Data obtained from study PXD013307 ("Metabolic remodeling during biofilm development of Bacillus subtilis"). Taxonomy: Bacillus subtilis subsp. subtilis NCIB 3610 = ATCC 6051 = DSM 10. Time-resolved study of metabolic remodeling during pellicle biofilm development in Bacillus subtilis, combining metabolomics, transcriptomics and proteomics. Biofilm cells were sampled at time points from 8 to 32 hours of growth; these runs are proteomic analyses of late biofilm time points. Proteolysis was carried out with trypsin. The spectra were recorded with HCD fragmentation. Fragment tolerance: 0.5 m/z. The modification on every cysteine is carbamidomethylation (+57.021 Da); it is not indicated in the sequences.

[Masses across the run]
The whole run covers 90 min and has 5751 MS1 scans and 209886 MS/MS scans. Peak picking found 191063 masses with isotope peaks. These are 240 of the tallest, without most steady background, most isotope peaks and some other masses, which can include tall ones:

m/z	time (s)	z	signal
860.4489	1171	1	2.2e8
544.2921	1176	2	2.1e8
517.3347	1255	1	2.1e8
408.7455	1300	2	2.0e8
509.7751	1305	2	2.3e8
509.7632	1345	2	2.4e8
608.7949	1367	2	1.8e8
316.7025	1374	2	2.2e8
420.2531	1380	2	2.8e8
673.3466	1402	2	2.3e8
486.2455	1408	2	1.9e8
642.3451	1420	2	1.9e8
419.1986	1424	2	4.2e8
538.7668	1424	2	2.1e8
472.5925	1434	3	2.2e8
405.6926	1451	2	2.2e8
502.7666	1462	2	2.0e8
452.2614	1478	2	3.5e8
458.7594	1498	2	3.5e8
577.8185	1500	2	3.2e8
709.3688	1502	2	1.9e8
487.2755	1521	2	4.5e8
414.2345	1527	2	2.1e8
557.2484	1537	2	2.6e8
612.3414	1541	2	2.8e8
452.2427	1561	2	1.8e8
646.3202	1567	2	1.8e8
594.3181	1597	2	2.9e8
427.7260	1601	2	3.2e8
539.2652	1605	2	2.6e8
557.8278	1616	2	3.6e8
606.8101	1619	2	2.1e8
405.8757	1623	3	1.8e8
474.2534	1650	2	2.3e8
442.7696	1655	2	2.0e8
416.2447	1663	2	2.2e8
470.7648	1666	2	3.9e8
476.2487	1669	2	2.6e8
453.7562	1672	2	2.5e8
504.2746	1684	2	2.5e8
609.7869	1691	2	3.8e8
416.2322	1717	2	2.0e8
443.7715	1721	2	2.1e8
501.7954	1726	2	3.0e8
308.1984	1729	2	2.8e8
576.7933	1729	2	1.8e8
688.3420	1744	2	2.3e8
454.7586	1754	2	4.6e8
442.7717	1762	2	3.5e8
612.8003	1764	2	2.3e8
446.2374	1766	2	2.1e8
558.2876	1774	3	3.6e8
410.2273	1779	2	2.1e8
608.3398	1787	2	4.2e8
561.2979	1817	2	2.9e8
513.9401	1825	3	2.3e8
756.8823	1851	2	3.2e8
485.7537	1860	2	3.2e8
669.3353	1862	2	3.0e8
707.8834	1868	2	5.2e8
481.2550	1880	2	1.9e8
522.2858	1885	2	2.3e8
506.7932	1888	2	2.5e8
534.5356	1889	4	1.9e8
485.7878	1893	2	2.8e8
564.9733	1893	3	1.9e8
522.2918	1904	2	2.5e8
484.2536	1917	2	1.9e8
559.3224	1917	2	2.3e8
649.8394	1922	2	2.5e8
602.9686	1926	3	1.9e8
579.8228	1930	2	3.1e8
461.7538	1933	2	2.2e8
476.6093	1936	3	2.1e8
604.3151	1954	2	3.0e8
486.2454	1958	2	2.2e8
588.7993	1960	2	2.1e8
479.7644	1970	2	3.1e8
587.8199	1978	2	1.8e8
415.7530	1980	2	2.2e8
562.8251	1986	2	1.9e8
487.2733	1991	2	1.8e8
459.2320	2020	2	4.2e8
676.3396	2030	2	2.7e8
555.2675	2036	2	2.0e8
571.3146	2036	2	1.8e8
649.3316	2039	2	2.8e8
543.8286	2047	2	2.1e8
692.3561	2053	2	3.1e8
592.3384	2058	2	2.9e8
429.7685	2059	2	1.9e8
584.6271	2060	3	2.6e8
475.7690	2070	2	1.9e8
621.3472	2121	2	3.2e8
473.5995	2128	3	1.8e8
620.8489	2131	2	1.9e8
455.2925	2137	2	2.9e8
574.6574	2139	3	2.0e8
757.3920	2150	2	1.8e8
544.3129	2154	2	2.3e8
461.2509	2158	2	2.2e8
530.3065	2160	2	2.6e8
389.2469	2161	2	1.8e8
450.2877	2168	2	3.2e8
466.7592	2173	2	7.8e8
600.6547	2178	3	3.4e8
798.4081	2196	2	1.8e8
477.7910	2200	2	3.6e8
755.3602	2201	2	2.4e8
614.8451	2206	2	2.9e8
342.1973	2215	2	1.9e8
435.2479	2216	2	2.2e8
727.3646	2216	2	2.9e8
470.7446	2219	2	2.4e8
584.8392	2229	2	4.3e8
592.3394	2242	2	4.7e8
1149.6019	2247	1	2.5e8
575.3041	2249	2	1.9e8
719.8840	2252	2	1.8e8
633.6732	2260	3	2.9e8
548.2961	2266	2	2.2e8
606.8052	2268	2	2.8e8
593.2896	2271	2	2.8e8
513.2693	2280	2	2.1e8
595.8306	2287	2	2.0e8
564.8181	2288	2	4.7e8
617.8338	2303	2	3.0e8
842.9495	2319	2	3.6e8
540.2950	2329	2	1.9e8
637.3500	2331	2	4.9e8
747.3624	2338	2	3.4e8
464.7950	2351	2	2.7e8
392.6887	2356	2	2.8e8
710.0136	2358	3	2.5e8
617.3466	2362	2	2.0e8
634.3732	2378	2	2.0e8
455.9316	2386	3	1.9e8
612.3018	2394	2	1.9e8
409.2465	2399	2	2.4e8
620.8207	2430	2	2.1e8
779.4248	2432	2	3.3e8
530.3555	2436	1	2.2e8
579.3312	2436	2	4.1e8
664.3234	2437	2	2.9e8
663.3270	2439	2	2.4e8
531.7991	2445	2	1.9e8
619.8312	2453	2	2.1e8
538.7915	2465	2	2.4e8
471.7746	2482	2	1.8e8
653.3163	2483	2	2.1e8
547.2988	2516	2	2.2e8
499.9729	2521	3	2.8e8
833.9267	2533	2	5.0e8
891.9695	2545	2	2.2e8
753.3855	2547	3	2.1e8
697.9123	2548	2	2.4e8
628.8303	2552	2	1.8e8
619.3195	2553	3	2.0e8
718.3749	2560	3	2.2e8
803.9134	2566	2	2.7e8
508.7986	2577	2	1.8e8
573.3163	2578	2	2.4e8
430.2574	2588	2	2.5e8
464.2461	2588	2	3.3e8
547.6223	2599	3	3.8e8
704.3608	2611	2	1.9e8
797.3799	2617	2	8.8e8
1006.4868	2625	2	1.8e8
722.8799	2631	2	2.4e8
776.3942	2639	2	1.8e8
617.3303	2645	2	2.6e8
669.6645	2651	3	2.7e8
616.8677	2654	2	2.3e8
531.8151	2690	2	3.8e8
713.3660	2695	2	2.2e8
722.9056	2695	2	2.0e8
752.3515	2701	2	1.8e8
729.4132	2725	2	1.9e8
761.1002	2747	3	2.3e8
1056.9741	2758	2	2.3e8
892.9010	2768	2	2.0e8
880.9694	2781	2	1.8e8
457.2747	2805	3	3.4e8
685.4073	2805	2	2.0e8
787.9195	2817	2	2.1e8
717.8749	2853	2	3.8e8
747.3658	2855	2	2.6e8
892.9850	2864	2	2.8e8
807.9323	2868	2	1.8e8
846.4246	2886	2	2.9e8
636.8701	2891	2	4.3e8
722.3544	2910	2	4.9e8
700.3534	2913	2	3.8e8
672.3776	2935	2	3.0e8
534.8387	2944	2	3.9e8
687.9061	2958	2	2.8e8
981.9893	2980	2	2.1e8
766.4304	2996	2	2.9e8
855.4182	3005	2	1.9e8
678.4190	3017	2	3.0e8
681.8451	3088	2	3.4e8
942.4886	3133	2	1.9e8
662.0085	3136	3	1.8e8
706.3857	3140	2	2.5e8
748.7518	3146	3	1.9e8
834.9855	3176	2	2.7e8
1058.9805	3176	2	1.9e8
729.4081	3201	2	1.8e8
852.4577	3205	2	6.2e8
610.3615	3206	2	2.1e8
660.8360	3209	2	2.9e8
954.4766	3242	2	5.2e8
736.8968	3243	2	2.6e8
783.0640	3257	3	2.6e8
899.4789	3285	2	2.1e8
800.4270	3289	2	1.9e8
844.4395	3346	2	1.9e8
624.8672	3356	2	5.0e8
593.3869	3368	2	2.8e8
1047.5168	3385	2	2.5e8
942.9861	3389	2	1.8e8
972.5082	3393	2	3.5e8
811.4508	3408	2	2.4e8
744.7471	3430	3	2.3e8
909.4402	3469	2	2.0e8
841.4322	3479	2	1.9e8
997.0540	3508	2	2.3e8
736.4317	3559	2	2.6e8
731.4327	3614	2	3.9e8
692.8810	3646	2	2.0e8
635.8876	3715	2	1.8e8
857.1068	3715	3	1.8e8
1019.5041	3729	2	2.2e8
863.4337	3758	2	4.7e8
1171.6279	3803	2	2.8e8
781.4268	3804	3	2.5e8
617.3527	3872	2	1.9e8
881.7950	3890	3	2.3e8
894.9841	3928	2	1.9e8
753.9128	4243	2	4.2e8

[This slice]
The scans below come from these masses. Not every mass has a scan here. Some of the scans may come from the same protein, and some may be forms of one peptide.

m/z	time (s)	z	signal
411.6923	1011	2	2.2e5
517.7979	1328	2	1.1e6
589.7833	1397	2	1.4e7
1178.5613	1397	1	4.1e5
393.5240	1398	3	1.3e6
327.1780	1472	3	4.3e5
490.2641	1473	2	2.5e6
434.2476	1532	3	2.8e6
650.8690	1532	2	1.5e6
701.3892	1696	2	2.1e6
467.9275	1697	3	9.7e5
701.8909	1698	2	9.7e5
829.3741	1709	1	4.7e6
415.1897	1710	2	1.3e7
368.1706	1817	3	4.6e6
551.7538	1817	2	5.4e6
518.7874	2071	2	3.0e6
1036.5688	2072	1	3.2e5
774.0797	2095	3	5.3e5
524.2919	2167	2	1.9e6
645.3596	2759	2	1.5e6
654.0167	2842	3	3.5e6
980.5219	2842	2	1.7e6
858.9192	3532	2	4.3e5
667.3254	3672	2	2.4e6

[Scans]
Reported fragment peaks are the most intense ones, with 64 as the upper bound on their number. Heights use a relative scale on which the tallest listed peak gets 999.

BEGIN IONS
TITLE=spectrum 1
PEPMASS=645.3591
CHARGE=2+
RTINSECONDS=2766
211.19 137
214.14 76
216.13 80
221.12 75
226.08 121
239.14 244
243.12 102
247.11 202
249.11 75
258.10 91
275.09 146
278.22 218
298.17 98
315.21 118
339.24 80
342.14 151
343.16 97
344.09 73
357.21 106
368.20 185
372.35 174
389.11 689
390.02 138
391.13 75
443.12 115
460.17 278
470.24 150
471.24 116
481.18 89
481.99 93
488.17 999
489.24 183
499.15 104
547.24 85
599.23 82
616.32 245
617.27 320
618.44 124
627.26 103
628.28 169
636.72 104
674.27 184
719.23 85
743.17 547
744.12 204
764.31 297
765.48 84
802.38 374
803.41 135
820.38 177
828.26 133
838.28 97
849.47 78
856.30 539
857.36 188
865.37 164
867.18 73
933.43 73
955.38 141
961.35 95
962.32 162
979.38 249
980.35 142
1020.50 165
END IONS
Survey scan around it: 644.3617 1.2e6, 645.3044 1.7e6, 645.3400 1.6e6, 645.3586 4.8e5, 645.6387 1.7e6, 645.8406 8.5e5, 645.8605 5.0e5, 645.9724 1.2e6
Putative peptide: LGVSLTGDFGPVK, 0.99
Peak labels:
  743.17 b8+
  744.12 b8+ iso1
  820.38 y8+
  628.28 b7+
  1020.50 y10+
  470.24 b5+
  357.21 b4+
  547.24 y5+
  719.23 y7+
  339.24 b4-H2O+
  933.43 y9+

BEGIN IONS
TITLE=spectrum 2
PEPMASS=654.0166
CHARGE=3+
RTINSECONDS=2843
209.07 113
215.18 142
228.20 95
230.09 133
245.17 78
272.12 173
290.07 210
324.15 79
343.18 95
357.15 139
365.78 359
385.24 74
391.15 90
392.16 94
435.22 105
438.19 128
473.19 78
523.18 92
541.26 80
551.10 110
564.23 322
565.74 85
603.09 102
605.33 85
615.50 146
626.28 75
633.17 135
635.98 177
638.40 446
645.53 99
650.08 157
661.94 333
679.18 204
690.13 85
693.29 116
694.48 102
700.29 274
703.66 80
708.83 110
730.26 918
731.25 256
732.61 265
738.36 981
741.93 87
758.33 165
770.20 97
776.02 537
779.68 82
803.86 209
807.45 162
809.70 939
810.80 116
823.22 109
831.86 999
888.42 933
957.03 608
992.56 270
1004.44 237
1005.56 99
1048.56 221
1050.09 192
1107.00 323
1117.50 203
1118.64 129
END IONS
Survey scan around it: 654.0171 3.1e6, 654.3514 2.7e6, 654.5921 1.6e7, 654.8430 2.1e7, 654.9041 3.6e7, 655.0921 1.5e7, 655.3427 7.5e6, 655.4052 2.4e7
Putative peptide: KIIDAGDAYGLIPCGLGAR, 0.99
Peak labels:
  730.26 y7+
  365.78 y7++
  731.25 y7+ iso1
  1004.44 b10+
  803.86 y16++
  1117.50 b11+
  357.15 b7++
  633.17 y6+
  1118.64 b11+ iso1
  1005.56 b10+ iso1
  523.18 b5-H2O+
  541.26 b5+
  473.19 y5+

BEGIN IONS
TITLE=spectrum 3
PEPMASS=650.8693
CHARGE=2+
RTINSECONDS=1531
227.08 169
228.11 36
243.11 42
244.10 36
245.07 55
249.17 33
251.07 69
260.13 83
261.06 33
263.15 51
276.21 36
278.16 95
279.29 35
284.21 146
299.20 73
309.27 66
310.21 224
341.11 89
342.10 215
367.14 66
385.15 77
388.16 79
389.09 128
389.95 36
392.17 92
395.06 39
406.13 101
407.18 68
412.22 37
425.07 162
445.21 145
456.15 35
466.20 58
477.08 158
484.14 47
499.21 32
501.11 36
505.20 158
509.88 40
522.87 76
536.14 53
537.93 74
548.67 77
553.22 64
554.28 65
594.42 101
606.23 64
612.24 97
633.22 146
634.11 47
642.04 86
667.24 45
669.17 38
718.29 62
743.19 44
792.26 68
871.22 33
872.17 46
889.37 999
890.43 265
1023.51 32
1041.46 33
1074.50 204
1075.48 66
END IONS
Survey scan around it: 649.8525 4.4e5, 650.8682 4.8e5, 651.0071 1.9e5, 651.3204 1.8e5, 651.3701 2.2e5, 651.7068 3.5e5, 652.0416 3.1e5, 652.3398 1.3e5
Putative peptide: LIGKPGETVQMK, 0.99
Peak labels:
  889.37 y8+
  890.43 y8+ iso1
  1074.50 y10+
  227.08 b2+
  505.20 y4+
  284.21 b3+
  445.21 y8++
  389.09 y3-NH3+
  406.13 y3+
  594.42 y11++
  278.16 y2+
  642.04 precursor-H2O++
  260.13 y2-H2O+
  792.26 y7+
  1075.48 y10+ iso1
  606.23 y5+
  718.29 y6-NH3+
  412.22 b4+
  389.95 y3-NH3+ iso1
  1023.51 b10+

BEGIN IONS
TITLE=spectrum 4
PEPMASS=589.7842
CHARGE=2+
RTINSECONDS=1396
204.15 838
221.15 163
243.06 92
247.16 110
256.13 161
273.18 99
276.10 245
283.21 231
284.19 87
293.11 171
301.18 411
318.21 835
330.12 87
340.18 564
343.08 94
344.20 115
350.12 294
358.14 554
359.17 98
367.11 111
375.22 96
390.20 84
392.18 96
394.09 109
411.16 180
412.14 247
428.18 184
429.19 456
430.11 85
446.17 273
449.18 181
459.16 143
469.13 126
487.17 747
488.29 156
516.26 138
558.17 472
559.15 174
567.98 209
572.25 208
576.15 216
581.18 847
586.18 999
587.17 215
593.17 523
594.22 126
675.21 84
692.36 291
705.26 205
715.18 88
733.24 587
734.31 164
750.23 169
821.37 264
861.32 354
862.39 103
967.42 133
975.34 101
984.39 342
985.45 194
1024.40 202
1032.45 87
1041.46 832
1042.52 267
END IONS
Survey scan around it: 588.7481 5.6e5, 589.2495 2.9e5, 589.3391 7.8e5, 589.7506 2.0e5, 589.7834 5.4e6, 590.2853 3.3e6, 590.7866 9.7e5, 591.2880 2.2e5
Putative peptide: HGYEVFQNGK, 0.99
Peak labels:
  586.18 b5+
  204.15 y2+
  318.21 y3+
  1041.46 y9+
  487.17 b4+
  733.24 b6+
  340.18 b3-H2O+
  358.14 b3+
  593.17 y5+
  429.19 y4-NH3+
  861.32 b7+
  984.39 y8+
  692.36 y6+
  446.17 y4+
  1042.52 y9+ iso1
  821.37 y7+
  587.17 b5+ iso1
  705.26 a6+
  1024.40 y9-NH3+
  985.45 y8+ iso1
  428.18 y4-H2O+
  411.16 y7++
  734.31 b6+ iso1
  488.29 b4+ iso1
  459.16 a4+
  967.42 y8-NH3+
  469.13 b4-H2O+
  594.22 y5+ iso1
  862.39 b7+ iso1
  975.34 b8+
  359.17 b3+ iso1
  715.18 b6-H2O+
  330.12 a3+
  1032.45 b9+
  430.11 y4-NH3+ iso1

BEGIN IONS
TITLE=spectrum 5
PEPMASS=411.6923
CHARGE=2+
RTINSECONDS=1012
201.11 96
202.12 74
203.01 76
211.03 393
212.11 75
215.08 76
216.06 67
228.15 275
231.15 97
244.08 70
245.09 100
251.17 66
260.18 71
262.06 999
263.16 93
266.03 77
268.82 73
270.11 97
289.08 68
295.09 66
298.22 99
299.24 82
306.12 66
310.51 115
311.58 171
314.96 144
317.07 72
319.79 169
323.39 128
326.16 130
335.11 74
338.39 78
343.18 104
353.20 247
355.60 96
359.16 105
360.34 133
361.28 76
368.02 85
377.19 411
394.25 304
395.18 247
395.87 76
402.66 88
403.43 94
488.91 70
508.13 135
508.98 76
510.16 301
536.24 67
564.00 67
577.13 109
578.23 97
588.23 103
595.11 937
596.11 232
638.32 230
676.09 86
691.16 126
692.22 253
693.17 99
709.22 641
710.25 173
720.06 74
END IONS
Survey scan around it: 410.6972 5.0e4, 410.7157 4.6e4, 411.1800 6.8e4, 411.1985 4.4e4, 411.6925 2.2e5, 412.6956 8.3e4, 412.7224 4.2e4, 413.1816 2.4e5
Putative peptide: LNSMDSR, 0.99
Peak labels:
  262.06 y2+
  595.11 y5+
  709.22 y6+
  377.19 y3+
  211.03 b2-NH3+
  228.15 b2+
  692.22 y6-NH3+
  596.11 y5+ iso1
  710.25 y6+ iso1
  314.96 b3+
  508.13 y4+
  691.16 y6-H2O+
  577.13 y5-H2O+
  245.09 y2-NH3+
  298.22 y5++ or b3-NH3+
  693.17 y6-NH3+ iso1
  402.66 precursor-H2O++
  244.08 y2-H2O+

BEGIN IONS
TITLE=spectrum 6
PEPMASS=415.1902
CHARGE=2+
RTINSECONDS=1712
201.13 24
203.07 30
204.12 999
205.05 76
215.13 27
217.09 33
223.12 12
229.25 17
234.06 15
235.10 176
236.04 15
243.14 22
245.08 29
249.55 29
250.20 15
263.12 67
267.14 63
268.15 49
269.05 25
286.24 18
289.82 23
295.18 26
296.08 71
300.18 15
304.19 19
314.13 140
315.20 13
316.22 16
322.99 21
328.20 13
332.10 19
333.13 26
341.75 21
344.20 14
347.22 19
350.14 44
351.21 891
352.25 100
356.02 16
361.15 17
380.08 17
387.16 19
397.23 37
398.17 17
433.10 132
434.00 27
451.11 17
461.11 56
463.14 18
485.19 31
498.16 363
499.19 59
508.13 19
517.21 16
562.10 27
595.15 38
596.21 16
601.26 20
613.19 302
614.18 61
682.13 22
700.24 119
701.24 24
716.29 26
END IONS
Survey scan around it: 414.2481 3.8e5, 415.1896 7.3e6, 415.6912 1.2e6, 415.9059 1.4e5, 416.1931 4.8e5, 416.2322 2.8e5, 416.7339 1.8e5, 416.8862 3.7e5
Putative peptide: ESDFFGK, 0.99
Peak labels:
  204.12 y2+
  351.21 y3+
  498.16 y4+
  613.19 y5+
  314.13 b3-H2O+
  700.24 y6+
  352.25 y3+ iso1
  614.18 y5+ iso1
  499.19 y4+ iso1
  461.11 b4-H2O+
  595.15 y5-H2O+
  217.09 b2+
  333.13 y3-H2O+
  701.24 y6+ iso1

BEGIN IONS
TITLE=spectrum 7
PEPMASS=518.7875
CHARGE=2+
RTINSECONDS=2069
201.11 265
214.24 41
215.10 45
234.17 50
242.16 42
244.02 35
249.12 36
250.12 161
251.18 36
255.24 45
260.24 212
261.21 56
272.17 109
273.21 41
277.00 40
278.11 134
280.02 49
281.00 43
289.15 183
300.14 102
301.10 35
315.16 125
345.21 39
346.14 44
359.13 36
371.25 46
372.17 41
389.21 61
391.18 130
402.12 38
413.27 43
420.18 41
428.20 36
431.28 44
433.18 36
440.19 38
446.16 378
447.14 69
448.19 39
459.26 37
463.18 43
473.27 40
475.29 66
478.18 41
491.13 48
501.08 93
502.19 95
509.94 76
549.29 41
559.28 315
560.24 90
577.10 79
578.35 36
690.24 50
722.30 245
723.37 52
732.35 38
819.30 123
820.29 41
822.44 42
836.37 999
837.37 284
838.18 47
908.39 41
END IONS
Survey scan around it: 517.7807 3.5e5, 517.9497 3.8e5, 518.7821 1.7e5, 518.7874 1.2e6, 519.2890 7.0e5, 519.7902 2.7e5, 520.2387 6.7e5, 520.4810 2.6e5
Putative peptide: TVNYIGELK, 0.99
Peak labels:
  836.37 y7+
  446.16 y4+
  559.28 y5+
  837.37 y7+ iso1
  201.11 b2+
  722.30 y6+
  260.24 y2+
  315.16 b3+
  819.30 y7-NH3+
  560.24 y5+ iso1
  447.14 y4+ iso1
  389.21 y3+
  723.37 y6+ iso1
  371.25 y3-H2O+
  242.16 y2-H2O+
  820.29 y7-NH3+ iso1
  478.18 b4+
  428.20 y4-H2O+

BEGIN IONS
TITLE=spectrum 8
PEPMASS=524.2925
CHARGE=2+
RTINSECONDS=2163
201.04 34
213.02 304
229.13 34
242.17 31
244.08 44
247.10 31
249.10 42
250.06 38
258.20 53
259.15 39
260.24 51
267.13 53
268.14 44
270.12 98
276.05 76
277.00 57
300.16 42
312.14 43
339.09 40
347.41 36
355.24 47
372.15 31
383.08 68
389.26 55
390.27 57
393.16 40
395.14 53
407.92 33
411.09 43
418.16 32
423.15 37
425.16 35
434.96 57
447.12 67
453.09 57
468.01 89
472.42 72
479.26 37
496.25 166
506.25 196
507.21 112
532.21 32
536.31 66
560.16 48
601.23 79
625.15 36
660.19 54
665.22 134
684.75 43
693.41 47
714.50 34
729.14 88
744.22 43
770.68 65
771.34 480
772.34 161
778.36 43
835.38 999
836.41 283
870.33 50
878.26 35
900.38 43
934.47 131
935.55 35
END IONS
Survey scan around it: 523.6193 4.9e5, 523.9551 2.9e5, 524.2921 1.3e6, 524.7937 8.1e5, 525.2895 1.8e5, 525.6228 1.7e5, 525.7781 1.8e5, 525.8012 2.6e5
Putative peptide: LVGLEM[Oxidation]IEK, 0.99
Peak labels:
  835.38 y7+
  213.02 b2+
  836.41 y7+ iso1
  665.22 y5+
  934.47 y8+
  270.12 b3+
  468.01 y8++
  276.05 y2+
  389.26 y3+
  355.24 a4+
  778.36 y6+
  935.55 y8+ iso1
  242.17 a3+
  372.15 y3-NH3+

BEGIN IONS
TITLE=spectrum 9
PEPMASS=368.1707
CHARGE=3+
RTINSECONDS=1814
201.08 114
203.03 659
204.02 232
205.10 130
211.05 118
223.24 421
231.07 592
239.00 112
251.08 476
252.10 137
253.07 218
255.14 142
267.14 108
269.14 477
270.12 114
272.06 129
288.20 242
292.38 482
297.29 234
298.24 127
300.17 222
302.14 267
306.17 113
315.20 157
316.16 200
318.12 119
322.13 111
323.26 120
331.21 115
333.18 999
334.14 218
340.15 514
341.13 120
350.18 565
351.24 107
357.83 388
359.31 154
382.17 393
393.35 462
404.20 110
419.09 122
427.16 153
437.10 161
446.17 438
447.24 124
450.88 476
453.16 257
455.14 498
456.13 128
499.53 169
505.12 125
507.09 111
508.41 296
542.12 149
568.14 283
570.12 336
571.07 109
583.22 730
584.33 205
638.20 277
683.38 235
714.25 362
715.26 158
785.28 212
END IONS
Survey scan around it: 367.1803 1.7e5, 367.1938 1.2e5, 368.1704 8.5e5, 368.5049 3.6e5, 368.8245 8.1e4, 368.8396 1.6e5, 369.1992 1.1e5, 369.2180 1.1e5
Putative peptide: SDDAMHIWK, 0.99
Peak labels:
  333.18 y2+
  583.22 y4+
  203.03 b2+
  292.38 y4++
  450.88 y7++
  393.35 y6++
  446.17 y3+
  357.83 y5++
  714.25 y5+
  508.41 y8++
  785.28 y6+
  584.33 y4+ iso1
  715.26 y5+ iso1
  447.24 y3+ iso1

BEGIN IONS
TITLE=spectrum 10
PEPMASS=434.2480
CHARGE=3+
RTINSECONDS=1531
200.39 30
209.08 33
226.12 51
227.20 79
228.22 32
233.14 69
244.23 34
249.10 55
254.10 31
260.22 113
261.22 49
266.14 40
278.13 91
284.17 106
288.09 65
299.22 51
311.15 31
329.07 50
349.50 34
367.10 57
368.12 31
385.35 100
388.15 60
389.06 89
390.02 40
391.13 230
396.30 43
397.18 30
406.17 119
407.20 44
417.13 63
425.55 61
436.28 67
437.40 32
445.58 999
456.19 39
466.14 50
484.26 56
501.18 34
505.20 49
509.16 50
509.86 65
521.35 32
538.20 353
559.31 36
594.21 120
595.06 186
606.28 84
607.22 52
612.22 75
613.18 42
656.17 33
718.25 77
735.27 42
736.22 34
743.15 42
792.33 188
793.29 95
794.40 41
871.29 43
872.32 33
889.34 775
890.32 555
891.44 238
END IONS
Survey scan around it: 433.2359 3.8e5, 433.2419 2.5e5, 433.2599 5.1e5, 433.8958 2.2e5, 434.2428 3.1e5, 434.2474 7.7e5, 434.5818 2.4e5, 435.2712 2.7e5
The same neutral mass as scan 3, in a different charge state and at about the same time. Shared peaks include that scan's y2+, y3+, y4+, y5+, y7+, y8+, y8++ and y11++.
Putative peptide: LIGKPGETVQMK, 0.99
Peak labels:
  445.58 y8++
  889.34 y8+
  890.32 y8+ iso1
  538.20 y10++
  792.33 y7+
  594.21 y11++
  406.17 y3+
  284.17 b3+
  793.29 y7+ iso1
  278.13 y2+
  389.06 y3-NH3+
  606.28 y5+
  227.20 b2+
  505.20 y4+
  407.20 y3+ iso1
  735.27 y6+
  266.14 b3-H2O+

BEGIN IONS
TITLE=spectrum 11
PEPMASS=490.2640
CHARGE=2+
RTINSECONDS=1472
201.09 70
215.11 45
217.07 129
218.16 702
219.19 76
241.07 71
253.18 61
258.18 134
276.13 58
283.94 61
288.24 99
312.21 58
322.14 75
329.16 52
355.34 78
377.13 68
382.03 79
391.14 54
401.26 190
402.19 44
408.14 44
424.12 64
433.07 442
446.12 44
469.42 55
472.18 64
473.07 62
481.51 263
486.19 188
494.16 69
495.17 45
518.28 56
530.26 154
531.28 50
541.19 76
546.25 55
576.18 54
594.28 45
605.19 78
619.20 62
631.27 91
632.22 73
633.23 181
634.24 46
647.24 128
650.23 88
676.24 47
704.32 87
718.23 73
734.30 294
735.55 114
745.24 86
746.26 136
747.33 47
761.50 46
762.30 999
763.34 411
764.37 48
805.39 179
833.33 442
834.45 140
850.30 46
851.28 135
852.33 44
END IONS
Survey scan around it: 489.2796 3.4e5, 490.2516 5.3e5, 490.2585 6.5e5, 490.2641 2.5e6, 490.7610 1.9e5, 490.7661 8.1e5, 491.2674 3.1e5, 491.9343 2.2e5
Putative peptide: DTLRFEAK, 0.99
Peak labels:
  762.30 b6+
  218.16 y2+
  833.33 b7+
  433.07 y7++
  763.34 y6+
  734.30 a6+
  481.51 precursor-H2O++
  486.19 b4+
  633.23 b5+
  805.39 a7+
  834.45 b7+ iso1
  746.26 y6-NH3+
  217.07 b2+
  650.23 y5+
  745.24 b6-NH3+
  201.09 y2-NH3+
  494.16 y4+
  329.16 y3-H2O+
  764.37 y6+ iso1
  747.33 y6-NH3+ iso1
  634.24 b5+ iso1

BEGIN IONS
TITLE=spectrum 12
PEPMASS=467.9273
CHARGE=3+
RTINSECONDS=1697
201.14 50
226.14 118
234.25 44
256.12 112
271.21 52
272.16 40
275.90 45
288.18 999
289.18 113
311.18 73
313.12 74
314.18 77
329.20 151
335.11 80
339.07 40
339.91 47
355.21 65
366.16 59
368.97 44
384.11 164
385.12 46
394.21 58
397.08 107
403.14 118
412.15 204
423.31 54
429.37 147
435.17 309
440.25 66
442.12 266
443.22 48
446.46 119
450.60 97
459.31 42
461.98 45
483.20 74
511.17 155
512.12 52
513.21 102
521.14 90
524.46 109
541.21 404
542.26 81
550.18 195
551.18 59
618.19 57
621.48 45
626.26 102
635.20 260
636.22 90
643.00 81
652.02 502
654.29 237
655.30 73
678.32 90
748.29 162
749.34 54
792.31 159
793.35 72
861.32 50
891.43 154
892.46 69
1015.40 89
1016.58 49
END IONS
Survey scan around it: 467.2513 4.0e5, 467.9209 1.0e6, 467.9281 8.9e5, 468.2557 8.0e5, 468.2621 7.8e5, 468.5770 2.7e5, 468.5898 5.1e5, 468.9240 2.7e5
Putative peptide: RGDIVIINGETSK, 0.99
Peak labels:
  541.21 b5+
  442.12 b4+
  635.20 y6+
  654.29 b6+
  384.11 b7++
  748.29 y7+
  329.20 b3+
  513.21 a5+
  521.14 y5+
  636.22 y6+ iso1
  542.26 b5+ iso1
  335.11 y3+
  655.30 b6+ iso1
  618.19 y6-NH3+
  271.21 b5++
  861.32 y8+
  443.22 b4+ iso1

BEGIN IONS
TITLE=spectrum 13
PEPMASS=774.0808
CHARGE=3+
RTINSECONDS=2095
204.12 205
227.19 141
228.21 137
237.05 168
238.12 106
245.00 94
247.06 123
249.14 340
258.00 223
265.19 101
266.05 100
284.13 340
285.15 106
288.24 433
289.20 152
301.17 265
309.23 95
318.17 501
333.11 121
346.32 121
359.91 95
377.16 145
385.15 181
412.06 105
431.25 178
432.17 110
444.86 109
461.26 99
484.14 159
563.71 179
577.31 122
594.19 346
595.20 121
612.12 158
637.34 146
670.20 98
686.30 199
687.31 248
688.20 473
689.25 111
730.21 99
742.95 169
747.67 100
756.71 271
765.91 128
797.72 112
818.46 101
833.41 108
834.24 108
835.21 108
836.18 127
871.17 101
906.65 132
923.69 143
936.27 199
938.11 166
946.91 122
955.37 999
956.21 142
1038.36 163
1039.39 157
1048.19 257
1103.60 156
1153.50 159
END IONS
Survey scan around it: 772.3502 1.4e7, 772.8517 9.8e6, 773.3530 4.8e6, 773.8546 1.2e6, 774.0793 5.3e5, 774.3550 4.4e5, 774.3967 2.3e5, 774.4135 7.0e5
Relative to scan 3, this peptide measures about 1019.50 Da heavier. Shared peaks include scan 3's b2+ and b3+. Shifted by that mass, divided by the ion's charge: scan 3's y8++ to 955.37 (y17++ here).
Putative peptide: LIGKPGETVQMKDDTLYINGK, 0.99
Peak labels:
  955.37 y17++
  318.17 y3+
  594.19 y5+
  284.13 b3+
  204.12 y2+
  431.25 y4+
  227.19 b2+
  906.65 y16++
  577.31 y5-NH3+
  595.20 y5+ iso1

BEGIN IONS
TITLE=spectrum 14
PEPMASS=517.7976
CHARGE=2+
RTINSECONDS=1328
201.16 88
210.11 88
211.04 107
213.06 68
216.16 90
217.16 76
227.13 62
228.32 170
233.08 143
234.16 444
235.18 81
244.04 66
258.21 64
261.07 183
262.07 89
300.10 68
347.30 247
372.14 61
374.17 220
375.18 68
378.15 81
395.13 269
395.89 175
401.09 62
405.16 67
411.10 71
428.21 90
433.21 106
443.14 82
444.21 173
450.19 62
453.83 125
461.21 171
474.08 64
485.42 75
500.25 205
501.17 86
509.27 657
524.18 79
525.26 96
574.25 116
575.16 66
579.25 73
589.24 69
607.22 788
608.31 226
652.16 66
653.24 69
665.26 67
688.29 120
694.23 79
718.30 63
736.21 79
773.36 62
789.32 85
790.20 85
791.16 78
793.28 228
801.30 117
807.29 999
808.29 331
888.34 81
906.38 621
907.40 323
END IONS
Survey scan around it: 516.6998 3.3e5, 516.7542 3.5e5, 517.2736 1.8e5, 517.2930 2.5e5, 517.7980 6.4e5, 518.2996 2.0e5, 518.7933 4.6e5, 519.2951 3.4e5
Putative peptide: KVAEPYLSK, 0.99
Peak labels:
  807.29 y7+
  607.22 y5+
  906.38 y8+
  234.16 y2+
  808.29 y7+ iso1
  907.40 y8+ iso1
  347.30 y3+
  608.31 y5+ iso1
  228.32 b2+
  453.83 y8++
  688.29 b6+
  801.30 b7+
  211.04 b2-NH3+
  525.26 b5+
  428.21 b4+
  210.11 b2-H2O+
  789.32 y7-H2O+
  888.34 b8+
  736.21 y6+
  411.10 b4-NH3+
  589.24 y5-H2O+
  718.30 y6-H2O+
  773.36 a7+

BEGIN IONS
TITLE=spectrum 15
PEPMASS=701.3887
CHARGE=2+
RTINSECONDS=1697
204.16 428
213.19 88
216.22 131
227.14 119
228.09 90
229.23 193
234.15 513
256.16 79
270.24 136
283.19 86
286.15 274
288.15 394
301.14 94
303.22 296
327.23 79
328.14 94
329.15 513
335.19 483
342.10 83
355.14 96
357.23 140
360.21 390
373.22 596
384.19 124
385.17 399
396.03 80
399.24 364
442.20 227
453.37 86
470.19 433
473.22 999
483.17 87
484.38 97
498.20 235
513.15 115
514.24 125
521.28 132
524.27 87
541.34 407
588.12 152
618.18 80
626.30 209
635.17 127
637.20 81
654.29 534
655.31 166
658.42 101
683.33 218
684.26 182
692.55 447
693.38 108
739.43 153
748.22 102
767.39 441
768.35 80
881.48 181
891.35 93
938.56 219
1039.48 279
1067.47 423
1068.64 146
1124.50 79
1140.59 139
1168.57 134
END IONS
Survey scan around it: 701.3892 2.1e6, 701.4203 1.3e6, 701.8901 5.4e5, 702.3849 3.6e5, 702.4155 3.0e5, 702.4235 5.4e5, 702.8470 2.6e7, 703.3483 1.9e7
Same neutral mass as scan 12, at another charge and at about the same time. The peaks in common include that scan's b3+, b4+, b5+, b6+, y3+, y5+ and y6+.
Putative peptide: RGDIVIINGETSK, 0.99
Peak labels:
  654.29 b6+
  234.15 y2+
  329.15 b3+
  335.19 y3+
  692.55 precursor-H2O++
  767.39 b7+
  1067.47 b10+
  541.34 b5+
  442.20 b4+
  938.56 b9+
  881.48 b8+
  655.31 b6+ iso1
  739.43 a7+
  1068.64 b10+ iso1
  1140.59 a11+
  1168.57 b11+
  521.28 y5+
  635.17 y6+
  301.14 a3+
  524.27 b5-NH3+
  768.35 b7+ iso1

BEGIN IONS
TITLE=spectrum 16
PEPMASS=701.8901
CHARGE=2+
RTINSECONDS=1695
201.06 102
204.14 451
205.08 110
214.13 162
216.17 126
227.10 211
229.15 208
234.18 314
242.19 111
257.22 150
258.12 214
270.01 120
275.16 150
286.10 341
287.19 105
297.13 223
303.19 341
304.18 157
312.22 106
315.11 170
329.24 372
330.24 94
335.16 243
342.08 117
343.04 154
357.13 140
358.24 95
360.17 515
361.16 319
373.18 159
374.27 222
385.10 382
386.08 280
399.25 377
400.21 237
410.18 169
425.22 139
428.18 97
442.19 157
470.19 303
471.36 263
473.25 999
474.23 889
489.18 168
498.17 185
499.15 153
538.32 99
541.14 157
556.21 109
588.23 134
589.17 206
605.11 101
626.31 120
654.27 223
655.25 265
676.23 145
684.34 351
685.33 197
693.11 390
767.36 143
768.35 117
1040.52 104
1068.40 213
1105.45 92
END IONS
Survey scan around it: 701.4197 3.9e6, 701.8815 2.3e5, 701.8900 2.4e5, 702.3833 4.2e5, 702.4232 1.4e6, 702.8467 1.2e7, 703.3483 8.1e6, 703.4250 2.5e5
Putative peptide: RGDIVIINGETSK picked at isotope +1, 0.95 or RGDIVIIN[Deamidated]GETSK, 0.05
Peak labels for the leading candidate:
  329.24 b3+
  234.18 y2+
  335.16 y3+
  654.27 b6+
  214.13 b2+
  541.14 b5+
  442.19 b4+
  767.36 b7+
  425.22 b4-NH3+
  216.17 y2-H2O+
  312.22 b3-NH3+

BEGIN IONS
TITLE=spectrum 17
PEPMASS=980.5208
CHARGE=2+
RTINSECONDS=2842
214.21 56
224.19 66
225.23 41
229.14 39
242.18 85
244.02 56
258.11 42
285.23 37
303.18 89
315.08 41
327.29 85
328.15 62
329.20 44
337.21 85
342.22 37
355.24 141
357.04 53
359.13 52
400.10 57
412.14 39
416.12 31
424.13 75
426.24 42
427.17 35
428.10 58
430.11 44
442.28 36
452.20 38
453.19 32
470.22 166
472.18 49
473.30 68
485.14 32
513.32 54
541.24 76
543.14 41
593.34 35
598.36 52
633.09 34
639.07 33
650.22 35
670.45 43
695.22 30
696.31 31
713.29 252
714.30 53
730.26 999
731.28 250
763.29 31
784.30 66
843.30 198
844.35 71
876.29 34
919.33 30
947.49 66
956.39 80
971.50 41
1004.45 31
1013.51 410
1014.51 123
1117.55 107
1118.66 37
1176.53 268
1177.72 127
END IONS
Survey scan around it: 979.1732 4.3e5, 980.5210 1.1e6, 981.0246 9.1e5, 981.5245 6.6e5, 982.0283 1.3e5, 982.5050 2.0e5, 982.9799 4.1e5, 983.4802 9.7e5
Same neutral mass as scan 2, at another charge and at about the same time. Shared peaks include that scan's b5+, b10+, b11+, y5+ and y7+.
Putative peptide: KIIDAGDAYGLIPCGLGAR, 0.99
Peak labels:
  730.26 y7+
  1013.51 y10+
  1176.53 y11+
  713.29 b7+
  731.28 y7+ iso1
  843.30 y8+
  470.22 b4+
  355.24 b3+
  1177.72 y11+ iso1
  1014.51 y10+ iso1
  1117.55 b11+
  303.18 y3+
  337.21 b3-H2O+
  327.29 a3+
  242.18 b2+
  956.39 y9+
  541.24 b5+
  844.35 y8+ iso1
  473.30 y5+
  224.19 b2-H2O+
  784.30 b8+
  947.49 b9+
  214.21 a2+
  513.32 a5+
  714.30 b7+ iso1
  598.36 b6+
  971.50 precursor-H2O++
  229.14 y2-NH3+
  452.20 b4-H2O+
  1118.66 b11+ iso1
  442.28 a4+
  1004.45 b10+
  696.31 b7-NH3+
  416.12 y4+
  695.22 b7-H2O+

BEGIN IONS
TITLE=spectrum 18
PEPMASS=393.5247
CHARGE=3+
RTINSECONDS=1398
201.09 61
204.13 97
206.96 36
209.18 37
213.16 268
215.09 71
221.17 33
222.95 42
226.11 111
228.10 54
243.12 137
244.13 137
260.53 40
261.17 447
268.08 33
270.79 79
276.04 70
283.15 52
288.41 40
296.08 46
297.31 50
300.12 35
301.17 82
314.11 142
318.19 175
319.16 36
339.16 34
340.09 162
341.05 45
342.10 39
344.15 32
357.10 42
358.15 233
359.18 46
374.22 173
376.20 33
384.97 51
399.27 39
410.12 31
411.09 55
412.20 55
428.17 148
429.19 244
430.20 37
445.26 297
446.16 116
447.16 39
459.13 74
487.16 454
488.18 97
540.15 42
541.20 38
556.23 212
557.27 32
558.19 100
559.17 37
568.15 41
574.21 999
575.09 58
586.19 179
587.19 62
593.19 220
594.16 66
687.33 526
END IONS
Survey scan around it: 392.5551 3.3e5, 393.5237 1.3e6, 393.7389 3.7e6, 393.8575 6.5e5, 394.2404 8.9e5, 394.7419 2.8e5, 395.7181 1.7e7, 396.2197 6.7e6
Same neutral mass as scan 4, at another charge and at about the same time. The peaks in common include that scan's b3+, b4+, b5+, y2+, y3+, y4+ and y5+.
Putative peptide: HGYEVFQNGK, 0.99
Peak labels:
  487.16 b4+
  429.19 y4-NH3+
  358.15 b3+
  593.19 y5+
  586.19 b5+
  318.19 y3+
  340.09 b3-H2O+
  428.17 y4-H2O+
  446.16 y4+
  204.13 y2+
  594.16 y5+ iso1
  587.19 b5+ iso1
  359.18 b3+ iso1
  447.16 y4+ iso1
  430.20 y4-NH3+ iso1
  300.12 y3-H2O+

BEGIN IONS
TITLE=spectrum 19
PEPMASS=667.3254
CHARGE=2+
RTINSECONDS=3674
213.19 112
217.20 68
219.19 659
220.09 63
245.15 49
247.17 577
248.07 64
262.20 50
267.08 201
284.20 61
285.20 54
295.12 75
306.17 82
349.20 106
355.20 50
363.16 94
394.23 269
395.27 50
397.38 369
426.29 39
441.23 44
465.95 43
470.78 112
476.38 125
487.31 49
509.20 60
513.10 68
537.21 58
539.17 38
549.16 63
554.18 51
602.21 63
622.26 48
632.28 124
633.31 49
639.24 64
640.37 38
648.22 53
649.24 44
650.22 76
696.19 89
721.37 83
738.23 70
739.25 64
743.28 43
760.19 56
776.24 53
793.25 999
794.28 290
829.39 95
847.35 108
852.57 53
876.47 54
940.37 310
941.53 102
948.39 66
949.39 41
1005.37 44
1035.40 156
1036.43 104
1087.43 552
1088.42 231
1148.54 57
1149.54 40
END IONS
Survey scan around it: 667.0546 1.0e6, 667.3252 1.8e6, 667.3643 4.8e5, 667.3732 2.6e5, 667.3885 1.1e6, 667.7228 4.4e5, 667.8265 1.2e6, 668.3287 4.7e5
Putative peptide: FVFFPFNEMR, 0.99
Peak labels:
  793.25 y6+
  219.19 a2+
  247.17 b2+
  1087.43 y8+
  397.38 y6++
  940.37 y7+
  794.28 y6+ iso1
  394.23 b3+
  1088.42 y8+ iso1
  470.78 y7++
  941.53 y7+ iso1
  696.19 y5+
  306.17 y2+
  513.10 a4+
  549.16 y4+
  776.24 y6-NH3+
  395.27 b3+ iso1

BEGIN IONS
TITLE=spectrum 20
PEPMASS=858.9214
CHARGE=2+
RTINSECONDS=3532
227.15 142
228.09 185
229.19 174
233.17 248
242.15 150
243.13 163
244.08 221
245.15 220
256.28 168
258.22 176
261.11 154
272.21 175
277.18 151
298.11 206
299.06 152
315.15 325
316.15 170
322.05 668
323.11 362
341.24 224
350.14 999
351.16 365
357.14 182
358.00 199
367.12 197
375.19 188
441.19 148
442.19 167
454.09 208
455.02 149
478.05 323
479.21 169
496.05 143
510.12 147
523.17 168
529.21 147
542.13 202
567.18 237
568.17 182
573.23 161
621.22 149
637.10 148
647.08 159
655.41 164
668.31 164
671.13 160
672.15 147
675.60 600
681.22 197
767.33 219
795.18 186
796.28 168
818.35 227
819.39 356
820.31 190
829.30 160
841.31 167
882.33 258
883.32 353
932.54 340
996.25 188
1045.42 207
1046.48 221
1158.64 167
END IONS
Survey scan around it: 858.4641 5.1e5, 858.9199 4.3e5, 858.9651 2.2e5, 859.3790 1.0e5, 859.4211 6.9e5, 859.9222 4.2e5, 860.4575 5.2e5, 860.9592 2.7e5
Putative peptide: YWQPFLSDLGFSEK, 0.90
Peak labels:
  350.14 b2+
  322.05 a2+
  478.05 b3+
  882.33 y8+
  567.18 y5+
  818.35 b6-NH3+
  795.18 y7+
  510.12 y4+

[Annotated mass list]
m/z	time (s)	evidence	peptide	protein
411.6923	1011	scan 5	LNSMDSR	sipT
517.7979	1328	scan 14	KVAEPYLSK	sipT
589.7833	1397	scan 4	HGYEVFQNGK	gcvT
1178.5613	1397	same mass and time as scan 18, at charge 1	HGYEVFQNGK	gcvT
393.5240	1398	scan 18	HGYEVFQNGK	gcvT
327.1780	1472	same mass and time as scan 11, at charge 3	DTLRFEAK	gcvT
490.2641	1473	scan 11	DTLRFEAK	gcvT
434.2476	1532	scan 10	LIGKPGETVQMK	sipT
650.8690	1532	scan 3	LIGKPGETVQMK	sipT
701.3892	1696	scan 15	RGDIVIINGETSK	sipT
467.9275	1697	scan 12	RGDIVIINGETSK	sipT
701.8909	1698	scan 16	RGDIVIINGETSK picked at isotope +1	sipT
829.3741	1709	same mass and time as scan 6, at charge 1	ESDFFGK	gcvT
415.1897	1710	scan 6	ESDFFGK	gcvT
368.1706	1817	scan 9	SDDAMHIWK	gcvT
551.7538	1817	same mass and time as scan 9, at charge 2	SDDAMHIWK	gcvT
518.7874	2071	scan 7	TVNYIGELK	sipT
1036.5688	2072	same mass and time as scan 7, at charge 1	TVNYIGELK	sipT
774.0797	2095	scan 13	LIGKPGETVQMKDDTLYINGK	sipT
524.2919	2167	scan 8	LVGLEM[Oxidation]IEK	gcvT
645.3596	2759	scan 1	LGVSLTGDFGPVK	sipT
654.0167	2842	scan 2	KIIDAGDAYGLIPCGLGAR	gcvT
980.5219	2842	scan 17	KIIDAGDAYGLIPCGLGAR	gcvT
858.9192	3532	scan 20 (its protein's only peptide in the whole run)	YWQPFLSDLGFSEK	yxaM (rests on one peptide)
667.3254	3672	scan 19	FVFFPFNEMR	sipT

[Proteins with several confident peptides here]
- Scans 1, 3, 5, 7, 10, 12, 13, 14, 15, 16 and 19: 8 peptides of Signal peptidase I T (sipT, P71013). These scans cover residues 67-88, 95-124, 132-144, 158-164 and 181-190 of its 193 residues.
- Scans 2, 4, 6, 8, 9, 11, 17 and 18: 6 peptides of Aminomethyltransferase (gcvT, P54378). These scans cover residues 201-236, 264-270, 285-293 and 298-307 of its 362 residues.